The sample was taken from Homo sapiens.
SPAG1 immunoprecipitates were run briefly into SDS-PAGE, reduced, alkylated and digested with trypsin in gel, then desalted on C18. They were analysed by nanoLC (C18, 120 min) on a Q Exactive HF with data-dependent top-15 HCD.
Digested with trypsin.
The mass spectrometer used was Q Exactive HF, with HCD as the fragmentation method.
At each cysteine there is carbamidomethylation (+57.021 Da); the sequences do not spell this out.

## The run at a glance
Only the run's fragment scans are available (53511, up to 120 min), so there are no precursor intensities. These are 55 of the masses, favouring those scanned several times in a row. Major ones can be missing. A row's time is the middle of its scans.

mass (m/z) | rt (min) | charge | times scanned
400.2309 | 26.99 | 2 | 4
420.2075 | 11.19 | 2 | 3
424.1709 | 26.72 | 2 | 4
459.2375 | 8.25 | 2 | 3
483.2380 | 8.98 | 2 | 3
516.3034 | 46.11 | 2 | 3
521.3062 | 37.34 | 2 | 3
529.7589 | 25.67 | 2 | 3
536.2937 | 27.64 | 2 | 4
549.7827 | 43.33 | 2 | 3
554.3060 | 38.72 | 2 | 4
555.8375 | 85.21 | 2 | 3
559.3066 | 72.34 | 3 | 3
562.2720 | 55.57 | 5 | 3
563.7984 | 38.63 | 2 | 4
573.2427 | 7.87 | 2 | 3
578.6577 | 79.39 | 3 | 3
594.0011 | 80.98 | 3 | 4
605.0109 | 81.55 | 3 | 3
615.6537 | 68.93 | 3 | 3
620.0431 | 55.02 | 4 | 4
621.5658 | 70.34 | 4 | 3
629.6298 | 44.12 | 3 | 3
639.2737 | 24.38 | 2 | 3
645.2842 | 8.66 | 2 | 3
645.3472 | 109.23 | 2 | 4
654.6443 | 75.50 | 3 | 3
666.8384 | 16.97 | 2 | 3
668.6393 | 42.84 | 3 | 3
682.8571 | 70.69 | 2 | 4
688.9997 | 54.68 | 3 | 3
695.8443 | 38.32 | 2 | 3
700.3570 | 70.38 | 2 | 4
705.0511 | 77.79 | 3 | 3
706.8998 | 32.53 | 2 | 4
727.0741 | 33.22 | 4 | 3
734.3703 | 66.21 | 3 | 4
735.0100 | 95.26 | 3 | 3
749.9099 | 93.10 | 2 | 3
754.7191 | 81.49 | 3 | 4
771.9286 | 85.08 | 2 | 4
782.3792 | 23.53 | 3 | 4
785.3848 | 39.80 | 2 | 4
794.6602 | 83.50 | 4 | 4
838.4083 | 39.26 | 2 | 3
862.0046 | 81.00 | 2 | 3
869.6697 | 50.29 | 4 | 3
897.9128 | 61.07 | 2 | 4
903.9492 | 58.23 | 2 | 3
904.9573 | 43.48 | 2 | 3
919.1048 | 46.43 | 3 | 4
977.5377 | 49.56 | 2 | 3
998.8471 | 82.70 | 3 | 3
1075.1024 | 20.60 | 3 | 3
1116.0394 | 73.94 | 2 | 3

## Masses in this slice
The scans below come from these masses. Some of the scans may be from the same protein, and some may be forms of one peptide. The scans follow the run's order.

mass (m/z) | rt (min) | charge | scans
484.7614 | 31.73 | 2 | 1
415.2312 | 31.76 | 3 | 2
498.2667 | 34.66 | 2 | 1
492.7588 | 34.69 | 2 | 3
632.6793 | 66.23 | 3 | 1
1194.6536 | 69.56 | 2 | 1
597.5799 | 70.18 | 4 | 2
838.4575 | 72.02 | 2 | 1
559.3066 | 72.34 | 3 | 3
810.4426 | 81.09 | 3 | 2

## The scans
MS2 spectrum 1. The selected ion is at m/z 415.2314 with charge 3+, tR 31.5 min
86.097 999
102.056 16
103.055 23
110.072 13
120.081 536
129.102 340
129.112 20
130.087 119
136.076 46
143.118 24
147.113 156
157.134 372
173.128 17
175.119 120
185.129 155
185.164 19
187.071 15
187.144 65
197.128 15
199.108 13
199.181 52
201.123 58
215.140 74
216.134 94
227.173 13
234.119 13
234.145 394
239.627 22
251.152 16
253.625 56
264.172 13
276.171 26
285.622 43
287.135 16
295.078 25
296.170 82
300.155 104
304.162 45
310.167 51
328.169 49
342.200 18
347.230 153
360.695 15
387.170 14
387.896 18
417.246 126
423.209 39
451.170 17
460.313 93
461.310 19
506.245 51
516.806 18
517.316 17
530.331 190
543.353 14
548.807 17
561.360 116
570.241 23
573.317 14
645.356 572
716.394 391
Labelled peaks: 147.113 -> y1 +K, 234.145 -> y2 +S, 347.230 -> y3 +I, 460.313 -> y4 +L, 561.360 -> y5 +T, 548.807 -> y9^2, 276.171 -> b2 +FK, 423.209 -> b3 +M[+15.9949], 570.241 -> b4 +M[+15.9949], 285.622 -> b4^2, 129.102 -> y1-H2O, 130.087 -> y1-NH3, 216.134 -> y2-H2O, 543.353 -> y5-H2O, 516.806 -> y9-CH4SO^2, 506.245 -> b4-CH4SO, 173.128 -> internal IS-CO, 187.144 -> internal LT-CO, 197.128 -> internal LT-H2O, 199.181 -> internal LI-CO, 201.123 -> internal IS, 215.140 -> internal LT, 227.173 -> internal LI, 295.078 -> internal M[+15.9949]M[+15.9949], 86.097 -> imm. L/I, 120.081 -> imm. F
Candidate: FKM[+15.9949]M[+15.9949]LTLISK
Reliability: near certain
Protein: Sperm-associated antigen 1 (SPAG1, Q07617)

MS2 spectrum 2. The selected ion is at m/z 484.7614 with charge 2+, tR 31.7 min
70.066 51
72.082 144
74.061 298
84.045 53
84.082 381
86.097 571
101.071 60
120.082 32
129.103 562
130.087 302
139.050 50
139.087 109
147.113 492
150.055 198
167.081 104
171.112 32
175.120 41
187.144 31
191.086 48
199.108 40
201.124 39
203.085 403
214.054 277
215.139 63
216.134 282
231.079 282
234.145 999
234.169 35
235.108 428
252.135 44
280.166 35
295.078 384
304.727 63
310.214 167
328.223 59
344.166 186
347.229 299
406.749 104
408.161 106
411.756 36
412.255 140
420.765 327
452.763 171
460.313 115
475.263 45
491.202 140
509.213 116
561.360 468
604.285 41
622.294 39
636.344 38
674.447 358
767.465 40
Against scan 1, this peptide measures about 275.16 Da lighter. Shared peaks include scan 1's y1, y2, y3, y4 and y5. Shifted by that mass: scan 1's b4 to 295.078 (b2 here).
Labelled peaks: 147.113 -> y1 +K, 234.145 -> y2 +S, 347.229 -> y3 +I, 460.313 -> y4 +L, 561.360 -> y5 +T, 674.447 -> y6 +L, 295.078 -> b2 +M[+15.9949]M[+15.9949], 408.161 -> b3 +L, 509.213 -> b4 +T, 622.294 -> b5 +L, 129.103 -> y1-H2O, 130.087 -> y1-NH3, 216.134 -> y2-H2O, 231.079 -> b2-CH4SO, 344.166 -> b3-CH4SO, 491.202 -> b4-H2O, 604.285 -> b5-H2O, 452.763 -> p-CH4SO^2, 187.144 -> internal LT-CO, 201.124 -> internal IS, 215.139 -> internal LT, 310.214 -> internal LTL-H2O, 328.223 -> internal LTL, 74.061 -> imm. T, 84.082 -> imm. K-NH3, 86.097 -> imm. L/I
Candidate: M[+15.9949]M[+15.9949]LTLISK
Reliability: near certain
Protein: Sperm-associated antigen 1 (SPAG1, Q07617)

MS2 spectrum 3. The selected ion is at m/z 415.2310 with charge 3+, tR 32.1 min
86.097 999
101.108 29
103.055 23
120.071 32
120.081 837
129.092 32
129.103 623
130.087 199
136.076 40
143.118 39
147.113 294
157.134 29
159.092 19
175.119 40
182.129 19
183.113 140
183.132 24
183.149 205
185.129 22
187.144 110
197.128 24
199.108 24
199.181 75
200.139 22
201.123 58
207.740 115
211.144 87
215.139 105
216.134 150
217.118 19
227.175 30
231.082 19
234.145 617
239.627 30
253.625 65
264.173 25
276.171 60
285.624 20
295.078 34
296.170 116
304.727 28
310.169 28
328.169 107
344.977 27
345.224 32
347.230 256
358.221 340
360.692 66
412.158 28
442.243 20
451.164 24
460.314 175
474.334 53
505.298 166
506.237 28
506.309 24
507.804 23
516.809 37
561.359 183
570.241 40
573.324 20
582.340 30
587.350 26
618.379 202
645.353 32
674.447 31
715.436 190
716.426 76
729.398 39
The same precursor as scan 1. Shared peaks include that scan's b2, b4, b4^2, y1, y2, y3, y4 and y5.
Labelled peaks: 147.113 -> y1 +K, 234.145 -> y2 +S, 347.230 -> y3 +I, 460.314 -> y4 +L, 561.359 -> y5 +T, 674.447 -> y6 +L, 276.171 -> b2 +FK, 570.241 -> b4 +M[+15.9949]M[+15.9949], 285.624 -> b4^2, 129.103 -> y1-H2O, 130.087 -> y1-NH3, 216.134 -> y2-H2O, 217.118 -> y2-NH3, 183.113 -> internal IS-H2O, 187.144 -> internal LT-CO, 197.128 -> internal LT-H2O, 199.181 -> internal LI-CO, 201.123 -> internal IS, 215.139 -> internal LT, 227.175 -> internal LI, 295.078 -> internal M[+15.9949]M[+15.9949], 86.097 -> imm. L/I, 101.108 -> imm. K, 120.081 -> imm. F
Candidate: FKM[+15.9949]M[+15.9949]LTLISK
Reliability: near certain
Protein: Sperm-associated antigen 1 (SPAG1, Q07617)

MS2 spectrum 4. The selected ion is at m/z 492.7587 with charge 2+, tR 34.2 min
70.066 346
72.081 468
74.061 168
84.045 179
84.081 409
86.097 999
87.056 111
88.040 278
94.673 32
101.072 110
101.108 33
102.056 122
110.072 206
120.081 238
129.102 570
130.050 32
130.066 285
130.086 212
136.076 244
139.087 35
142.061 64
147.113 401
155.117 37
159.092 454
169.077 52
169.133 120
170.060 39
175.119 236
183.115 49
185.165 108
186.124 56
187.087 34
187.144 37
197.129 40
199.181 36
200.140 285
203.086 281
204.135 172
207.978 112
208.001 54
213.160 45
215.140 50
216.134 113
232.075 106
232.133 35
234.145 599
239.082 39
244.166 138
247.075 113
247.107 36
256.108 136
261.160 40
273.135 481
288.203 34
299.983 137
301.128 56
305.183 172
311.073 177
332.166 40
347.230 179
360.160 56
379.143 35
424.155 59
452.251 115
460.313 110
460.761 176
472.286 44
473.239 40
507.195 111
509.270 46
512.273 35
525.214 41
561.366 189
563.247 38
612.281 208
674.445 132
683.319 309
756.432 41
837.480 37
Compared with scan 2, this peptide measures about 15.99 Da heavier. Shared peaks include that scan's y1, y2, y3, y4, y5 and y6. Shifted by that mass: that scan's b2 to 311.073, b3 to 424.155, b4 to 525.214.
Labelled peaks: 147.113 -> y1 +K, 234.145 -> y2 +S, 347.230 -> y3 +I, 460.313 -> y4 +L, 561.366 -> y5 +T, 674.445 -> y6 +L, 837.480 -> y7 +M[+31.9898], 311.073 -> b2 +M[+15.9949]M[+31.9898], 424.155 -> b3 +L, 525.214 -> b4 +T, 129.102 -> y1-H2O, 130.086 -> y1-NH3, 216.134 -> y2-H2O, 247.075 -> b2-CH4SO, 360.160 -> b3-CH4SO, 507.195 -> b4-H2O, 460.761 -> p-CH4SO^2, 74.061 -> imm. T, 84.081 -> imm. K-NH3, 86.097 -> imm. L/I, 101.108 -> imm. K
Candidate: M[+15.9949]M[+31.9898]LTLISK
Reliability: very likely
Protein: Sperm-associated antigen 1 (SPAG1, Q07617)

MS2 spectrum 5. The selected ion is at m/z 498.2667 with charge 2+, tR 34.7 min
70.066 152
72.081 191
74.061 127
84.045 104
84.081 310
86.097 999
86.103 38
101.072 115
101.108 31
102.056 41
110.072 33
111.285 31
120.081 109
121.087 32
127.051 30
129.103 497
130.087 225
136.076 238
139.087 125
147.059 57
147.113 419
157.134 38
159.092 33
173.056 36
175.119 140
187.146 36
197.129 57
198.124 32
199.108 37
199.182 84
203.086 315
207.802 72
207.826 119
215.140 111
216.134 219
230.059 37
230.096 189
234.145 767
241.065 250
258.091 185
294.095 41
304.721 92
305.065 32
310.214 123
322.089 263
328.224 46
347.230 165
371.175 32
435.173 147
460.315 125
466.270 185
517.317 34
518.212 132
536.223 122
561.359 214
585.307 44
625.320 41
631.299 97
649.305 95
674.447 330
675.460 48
Labelled peaks: 147.113 -> y1 +K, 234.145 -> y2 +S, 347.230 -> y3 +I, 460.315 -> y4 +L, 561.359 -> y5 +T, 674.447 -> y6 +L, 322.089 -> b2 +[+43.0058]-MM[+15.9949], 435.173 -> b3 +L, 536.223 -> b4 +T, 649.305 -> b5 +L, 129.103 -> y1-H2O, 130.087 -> y1-NH3, 216.134 -> y2-H2O, 258.091 -> b2-CH4SO, 371.175 -> b3-CH4SO, 518.212 -> b4-H2O, 585.307 -> b5-CH4SO, 631.299 -> b5-H2O, 147.059 -> a1, 294.095 -> a2, 466.270 -> p-CH4SO^2, 187.146 -> internal LT-CO, 197.129 -> internal LT-H2O, 215.140 -> internal LT, 310.214 -> internal LTL-H2O, 328.224 -> internal LTL, 74.061 -> imm. T, 84.081 -> imm. K-NH3, 86.097 -> imm. L/I, 101.108 -> imm. K
Candidate: [+43.0058]-MM[+15.9949]LTLISK
Reliability: toss-up
Runners-up: [+43.0058]-M[+15.9949]MLTLISK - toss-up
Positional isomers that this scan does not fully resolve.
Protein: Sperm-associated antigen 1 (SPAG1, Q07617)

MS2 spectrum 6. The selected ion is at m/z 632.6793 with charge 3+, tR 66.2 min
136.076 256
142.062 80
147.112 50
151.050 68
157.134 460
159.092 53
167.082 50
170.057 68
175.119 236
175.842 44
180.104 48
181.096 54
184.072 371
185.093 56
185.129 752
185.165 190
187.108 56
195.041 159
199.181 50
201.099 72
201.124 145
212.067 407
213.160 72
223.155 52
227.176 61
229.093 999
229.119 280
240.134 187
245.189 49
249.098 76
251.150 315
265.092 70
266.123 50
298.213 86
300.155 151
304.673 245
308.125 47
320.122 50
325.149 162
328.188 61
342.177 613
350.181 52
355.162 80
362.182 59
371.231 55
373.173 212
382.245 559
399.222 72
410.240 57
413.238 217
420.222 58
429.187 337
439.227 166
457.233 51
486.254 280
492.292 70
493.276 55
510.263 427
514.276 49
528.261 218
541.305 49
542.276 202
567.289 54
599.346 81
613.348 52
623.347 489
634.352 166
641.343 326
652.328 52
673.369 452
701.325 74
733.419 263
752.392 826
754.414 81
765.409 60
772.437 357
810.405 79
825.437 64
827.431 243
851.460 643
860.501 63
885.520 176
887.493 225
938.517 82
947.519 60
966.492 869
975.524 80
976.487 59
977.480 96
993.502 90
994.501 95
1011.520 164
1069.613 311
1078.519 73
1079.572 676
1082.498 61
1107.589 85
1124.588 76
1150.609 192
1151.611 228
Labelled peaks: 245.189 -> y2 +LL, 382.245 -> y3 +H, 673.369 -> y5 +YQ, 772.437 -> y6 +V, 885.520 -> y7 +L, 1069.613 -> y9 +PS, 229.093 -> b2 +NN, 342.177 -> b3 +L, 827.431 -> b7, 1011.520 -> b9 +PS, 1124.588 -> b10 +L, 227.176 -> y2-H2O, 492.292 -> y4-H2O, 493.276 -> y4-NH3, 212.067 -> b2-NH3, 325.149 -> b3-NH3, 810.405 -> b7-NH3, 993.502 -> b9-H2O, 994.501 -> b9-NH3, 1107.589 -> b10-NH3, 201.099 -> a2, 355.162 -> internal EKD-H2O, 371.231 -> internal IEK, 373.173 -> internal EKD, 429.187 -> internal YQH, 486.254 -> internal IEKD, 528.261 -> internal VYQH, 542.276 -> internal YQHL, 136.076 -> imm. Y
Candidate: NNLIEKDPSLVYQHLL
Reliability: near certain
Protein: Sperm-associated antigen 1 (SPAG1, Q07617)

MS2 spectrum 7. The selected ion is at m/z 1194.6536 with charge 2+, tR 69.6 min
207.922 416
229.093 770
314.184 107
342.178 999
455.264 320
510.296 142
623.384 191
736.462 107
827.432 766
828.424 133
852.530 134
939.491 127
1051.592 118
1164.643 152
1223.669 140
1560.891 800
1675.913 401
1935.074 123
Labelled peaks: 510.296 -> y4, 623.384 -> y5 +L, 736.462 -> y6 +L, 1164.643 -> y9 +YQH, 1560.891 -> y13, 1675.913 -> y14 +D, 229.093 -> b2 +NN, 342.178 -> b3 +L, 455.264 -> b4 +I, 827.432 -> b7 +EKD, 1223.669 -> b11, 314.184 -> a3
Candidate: NNLIEKDPSLVYQHLLYLSK at M+1
Reliability: very likely
Protein: Sperm-associated antigen 1 (SPAG1, Q07617)

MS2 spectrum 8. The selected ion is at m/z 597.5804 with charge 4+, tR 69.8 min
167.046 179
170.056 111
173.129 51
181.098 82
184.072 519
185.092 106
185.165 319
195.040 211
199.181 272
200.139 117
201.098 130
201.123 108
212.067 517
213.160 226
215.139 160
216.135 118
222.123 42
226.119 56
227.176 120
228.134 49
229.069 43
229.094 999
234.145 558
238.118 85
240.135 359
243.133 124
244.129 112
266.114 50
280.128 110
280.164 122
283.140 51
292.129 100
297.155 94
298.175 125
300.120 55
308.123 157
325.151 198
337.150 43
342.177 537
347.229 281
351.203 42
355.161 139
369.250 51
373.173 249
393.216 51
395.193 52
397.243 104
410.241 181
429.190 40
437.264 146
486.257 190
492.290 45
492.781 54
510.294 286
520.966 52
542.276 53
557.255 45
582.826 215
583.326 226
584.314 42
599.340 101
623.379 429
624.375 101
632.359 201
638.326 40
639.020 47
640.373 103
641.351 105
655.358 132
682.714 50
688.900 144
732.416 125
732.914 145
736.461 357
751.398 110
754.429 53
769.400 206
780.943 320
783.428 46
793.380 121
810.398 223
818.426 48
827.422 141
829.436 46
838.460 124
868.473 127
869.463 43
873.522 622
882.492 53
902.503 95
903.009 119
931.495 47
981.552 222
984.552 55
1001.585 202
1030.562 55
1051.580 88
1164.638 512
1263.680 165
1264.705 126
Against scan 6, this peptide measures about 491.28 Da heavier. The peaks in common include scan 6's b2, b3 and b7. Moved by the same mass: scan 6's y2 to 736.461 (y6 here), y3 to 873.522 (y7 here), y5 to 1164.638 (y9 here).
Labelled peaks: 234.145 -> y2 +SK, 347.229 -> y3 +L, 510.294 -> y4 +Y, 623.379 -> y5 +L, 736.461 -> y6 +L, 873.522 -> y7 +H, 437.264 -> y7^2, 1001.585 -> y8 +Q, 1164.638 -> y9 +Y, 582.826 -> y9^2, 632.359 -> y10^2 +V, 688.900 -> y11^2 +L, 732.416 -> y12^2 +S, 780.943 -> y13^2 +P, 520.966 -> y13^3, 838.460 -> y14^2 +D, 902.503 -> y15^2 +K, 682.714 -> y17^3 +IE, 229.094 -> b2 +NN, 342.177 -> b3 +L, 827.422 -> b7, 216.135 -> y2-H2O, 984.552 -> y8-NH3, 492.781 -> y8-NH3^2, 212.067 -> b2-NH3, 325.151 -> b3-NH3, 810.398 -> b7-NH3, 201.098 -> a2, 173.129 -> internal SL-CO, 185.092 -> internal PS, 185.165 -> internal LV-CO, 199.181 -> internal LI-CO, 200.139 -> internal NL-CO, 201.123 -> internal SL, 213.160 -> internal LV, 215.139 -> internal IE-CO, 227.176 -> internal LI, 228.134 -> internal NL, 243.133 -> internal IE, 244.129 -> internal KD, 280.164 -> internal PSL-H2O, 292.129 -> internal YQ, 298.175 -> internal PSL, 300.120 -> internal DPS, 355.161 -> internal EKD-H2O, 373.173 -> internal EKD, 397.243 -> internal PSLV, 429.190 -> internal YQH, 486.257 -> internal IEKD, 492.290 -> internal QHLL, 542.276 -> internal YQHL, 583.326 -> y9^2+i, 732.914 -> y12^2+i, 903.009 -> y15^2+i
Candidate: NNLIEKDPSLVYQHLLYLSK
Reliability: near certain
Protein: Sperm-associated antigen 1 (SPAG1, Q07617)

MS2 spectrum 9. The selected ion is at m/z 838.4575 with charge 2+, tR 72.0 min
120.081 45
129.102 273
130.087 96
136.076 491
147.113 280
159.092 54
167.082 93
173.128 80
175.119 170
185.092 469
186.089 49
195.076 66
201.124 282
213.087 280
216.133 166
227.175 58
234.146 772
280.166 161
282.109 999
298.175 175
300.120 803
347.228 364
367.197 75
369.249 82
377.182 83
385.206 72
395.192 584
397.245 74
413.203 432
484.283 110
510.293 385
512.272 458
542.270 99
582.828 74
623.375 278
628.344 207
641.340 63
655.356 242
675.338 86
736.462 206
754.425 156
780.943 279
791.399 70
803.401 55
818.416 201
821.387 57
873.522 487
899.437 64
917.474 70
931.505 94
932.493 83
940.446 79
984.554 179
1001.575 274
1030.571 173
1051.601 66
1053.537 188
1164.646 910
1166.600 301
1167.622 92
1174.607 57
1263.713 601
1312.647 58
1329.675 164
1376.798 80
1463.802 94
Relative to scan 8, this peptide measures about 711.39 Da lighter. Recurring here: that scan's y4, y5, y6, y7, y8, y9, y9^2 and y13^2.
Labelled peaks: 147.113 -> y1 +K, 234.146 -> y2 +S, 347.228 -> y3 +L, 510.293 -> y4 +Y, 623.375 -> y5 +L, 736.462 -> y6 +L, 873.522 -> y7 +H, 1001.575 -> y8 +Q, 1164.646 -> y9 +Y, 582.828 -> y9^2, 1263.713 -> y10 +V, 1376.798 -> y11 +L, 780.943 -> y13^2 +PS, 213.087 -> b2 +DP, 300.120 -> b3 +S, 413.203 -> b4 +L, 512.272 -> b5 +V, 675.338 -> b6 +Y, 803.401 -> b7 +Q, 940.446 -> b8 +H, 1053.537 -> b9 +L, 1329.675 -> b11 +LY, 129.102 -> y1-H2O, 130.087 -> y1-NH3, 216.133 -> y2-H2O, 984.554 -> y8-NH3, 195.076 -> b2-H2O, 282.109 -> b3-H2O, 395.192 -> b4-H2O, 1312.647 -> b11-NH3, 185.092 -> a2, 385.206 -> a4, 173.128 -> internal SL-CO, 201.124 -> internal SL, 227.175 -> internal LL, 280.166 -> internal PSL-H2O, 298.175 -> internal PSL, 397.245 -> internal PSLV, 542.270 -> internal YQHL, 136.076 -> imm. Y
Candidate: DPSLVYQHLLYLSK
Reliability: near certain
Protein: Sperm-associated antigen 1 (SPAG1, Q07617)

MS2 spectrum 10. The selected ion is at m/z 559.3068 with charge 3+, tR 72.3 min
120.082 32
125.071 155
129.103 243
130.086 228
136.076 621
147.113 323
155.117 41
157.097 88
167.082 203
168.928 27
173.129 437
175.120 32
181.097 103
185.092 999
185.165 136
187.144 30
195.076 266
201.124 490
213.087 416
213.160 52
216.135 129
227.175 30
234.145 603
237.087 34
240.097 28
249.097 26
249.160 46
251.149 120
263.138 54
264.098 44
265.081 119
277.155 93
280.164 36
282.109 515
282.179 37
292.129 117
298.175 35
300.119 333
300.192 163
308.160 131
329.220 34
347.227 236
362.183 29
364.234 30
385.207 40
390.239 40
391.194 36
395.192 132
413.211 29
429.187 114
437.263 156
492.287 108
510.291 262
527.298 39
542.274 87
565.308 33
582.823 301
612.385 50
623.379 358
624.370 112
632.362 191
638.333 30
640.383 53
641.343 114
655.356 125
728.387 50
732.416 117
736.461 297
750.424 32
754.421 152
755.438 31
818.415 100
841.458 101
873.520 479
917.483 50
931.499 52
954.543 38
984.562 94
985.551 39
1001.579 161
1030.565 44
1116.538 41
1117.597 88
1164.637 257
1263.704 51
Same neutral mass as scan 9, at another charge and at about the same time. Shared peaks include scan 9's y4, y5, y6, y7, y8, y9, y9^2 and y10.
Labelled peaks: 147.113 -> y1 +K, 234.145 -> y2 +S, 347.227 -> y3 +L, 510.291 -> y4 +Y, 623.379 -> y5 +L, 736.461 -> y6 +L, 873.520 -> y7 +H, 437.263 -> y7^2, 1001.579 -> y8 +Q, 1164.637 -> y9 +Y, 582.823 -> y9^2, 1263.704 -> y10 +V, 632.362 -> y10^2, 732.416 -> y12^2 +SL, 213.087 -> b2 +DP, 300.119 -> b3 +S, 129.103 -> y1-H2O, 130.086 -> y1-NH3, 216.135 -> y2-H2O, 329.220 -> y3-H2O, 492.287 -> y4-H2O, 984.562 -> y8-NH3, 195.076 -> b2-H2O, 282.109 -> b3-H2O, 395.192 -> b4-H2O, 185.092 -> a2, 173.129 -> internal SL-CO, 185.165 -> internal LV-CO, 201.124 -> internal SL, 213.160 -> internal LV, 227.175 -> internal LL, 249.160 -> internal LY-CO, 251.149 -> internal HL, 263.138 -> internal VY, 277.155 -> internal LY, 280.164 -> internal PSL-H2O, 282.179 -> internal SLV-H2O, 292.129 -> internal YQ, 298.175 -> internal PSL, 300.192 -> internal SLV, 364.234 -> internal HLL, 390.239 -> internal LLY, 429.187 -> internal YQH, 527.298 -> internal HLLY, 542.274 -> internal YQHL, 136.076 -> imm. Y
Candidate: DPSLVYQHLLYLSK
Reliability: near certain
Protein: Sperm-associated antigen 1 (SPAG1, Q07617)

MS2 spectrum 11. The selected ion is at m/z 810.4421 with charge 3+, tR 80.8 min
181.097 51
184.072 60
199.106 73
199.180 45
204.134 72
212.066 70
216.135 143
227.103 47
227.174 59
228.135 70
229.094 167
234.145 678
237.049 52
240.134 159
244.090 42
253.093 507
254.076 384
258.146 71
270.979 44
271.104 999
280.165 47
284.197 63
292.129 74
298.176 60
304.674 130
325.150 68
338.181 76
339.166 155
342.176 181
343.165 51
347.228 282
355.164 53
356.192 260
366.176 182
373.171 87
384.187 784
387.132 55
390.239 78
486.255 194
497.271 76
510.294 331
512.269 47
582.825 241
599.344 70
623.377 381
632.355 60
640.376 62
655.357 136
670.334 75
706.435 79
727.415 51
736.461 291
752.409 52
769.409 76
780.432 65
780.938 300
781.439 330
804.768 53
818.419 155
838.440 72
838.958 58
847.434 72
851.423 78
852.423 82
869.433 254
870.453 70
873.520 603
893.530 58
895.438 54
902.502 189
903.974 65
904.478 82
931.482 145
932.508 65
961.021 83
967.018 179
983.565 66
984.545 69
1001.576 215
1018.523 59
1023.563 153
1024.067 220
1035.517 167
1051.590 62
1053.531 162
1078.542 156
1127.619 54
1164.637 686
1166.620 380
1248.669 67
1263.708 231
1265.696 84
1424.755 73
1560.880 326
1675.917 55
Against scan 8, this peptide measures about 42.01 Da heavier. Shared peaks include scan 8's y6, y7, y8, y9, y9^2, y10^2, y13^2 and y15^2. Moved by the same mass: that scan's b2 to 271.104, b3 to 384.187, b7 to 869.433.
Labelled peaks: 234.145 -> y2 +SK, 347.228 -> y3 +L, 510.294 -> y4 +Y, 623.377 -> y5 +L, 736.461 -> y6 +L, 873.520 -> y7 +H, 1001.576 -> y8 +Q, 1164.637 -> y9 +Y, 582.825 -> y9^2, 1263.708 -> y10 +V, 632.355 -> y10^2, 1560.880 -> y13 +PSL, 780.938 -> y13^2, 1675.917 -> y14 +D, 838.440 -> y14^2, 902.502 -> y15^2 +K, 967.018 -> y16^2 +E, 1023.563 -> y17^2 +I, 271.104 -> b2 +[+42.0106]-NN, 384.187 -> b3 +L, 497.271 -> b4 +I, 869.433 -> b7 +EKD, 1053.531 -> b9 +PS, 1166.620 -> b10 +L, 1265.696 -> b11 +V, 847.434 -> b14^2 +YQH, 903.974 -> b15^2 +L, 216.135 -> y2-H2O, 983.565 -> y8-H2O, 984.545 -> y8-NH3, 253.093 -> b2-H2O, 254.076 -> b2-NH3, 366.176 -> b3-H2O, 851.423 -> b7-H2O, 852.423 -> b7-NH3, 1035.517 -> b9-H2O, 1248.669 -> b11-NH3, 356.192 -> a3, 804.768 -> p-NH3^3, 199.180 -> internal LI-CO, 227.174 -> internal LI, 228.135 -> internal NL, 240.134 -> internal EK-H2O, 258.146 -> internal EK, 280.165 -> internal PSL-H2O, 292.129 -> internal YQ, 298.176 -> internal PSL, 355.164 -> internal EKD-H2O, 373.171 -> internal EKD, 390.239 -> internal LLY, 486.255 -> internal IEKD, 781.439 -> y13^2+i, 904.478 -> b15^2+i, 1024.067 -> y17^2+i
Candidate: [+42.0106]-NNLIEKDPSLVYQHLLYLSK
Reliability: likely
Protein: Sperm-associated antigen 1 (SPAG1, Q07617), if the peptide is right

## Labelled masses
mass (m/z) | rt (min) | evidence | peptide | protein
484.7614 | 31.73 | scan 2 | M[+15.9949]M[+15.9949]LTLISK | SPAG1
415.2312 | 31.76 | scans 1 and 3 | FKM[+15.9949]M[+15.9949]LTLISK | SPAG1
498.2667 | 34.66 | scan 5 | [+43.0058]-MM[+15.9949]LTLISK (site uncertain) | SPAG1
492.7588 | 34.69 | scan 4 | M[+15.9949]M[+31.9898]LTLISK | SPAG1
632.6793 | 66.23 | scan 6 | NNLIEKDPSLVYQHLL | SPAG1
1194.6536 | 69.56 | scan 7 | NNLIEKDPSLVYQHLLYLSK at M+1 | SPAG1
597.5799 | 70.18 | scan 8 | NNLIEKDPSLVYQHLLYLSK | SPAG1
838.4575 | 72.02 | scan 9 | DPSLVYQHLLYLSK | SPAG1
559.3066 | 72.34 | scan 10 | DPSLVYQHLLYLSK | SPAG1
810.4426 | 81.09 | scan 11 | [+42.0106]-NNLIEKDPSLVYQHLLYLSK (uncertain) | SPAG1, if the peptide is right

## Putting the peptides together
- Scans 1, 2, 3, 4, 5, 6, 7, 8, 9 and 10: 5 peptides of Sperm-associated antigen 1 (SPAG1, Q07617). These scans cover residues 859-878 and 882-891 of its 926 residues. Scan 11 may belong here too.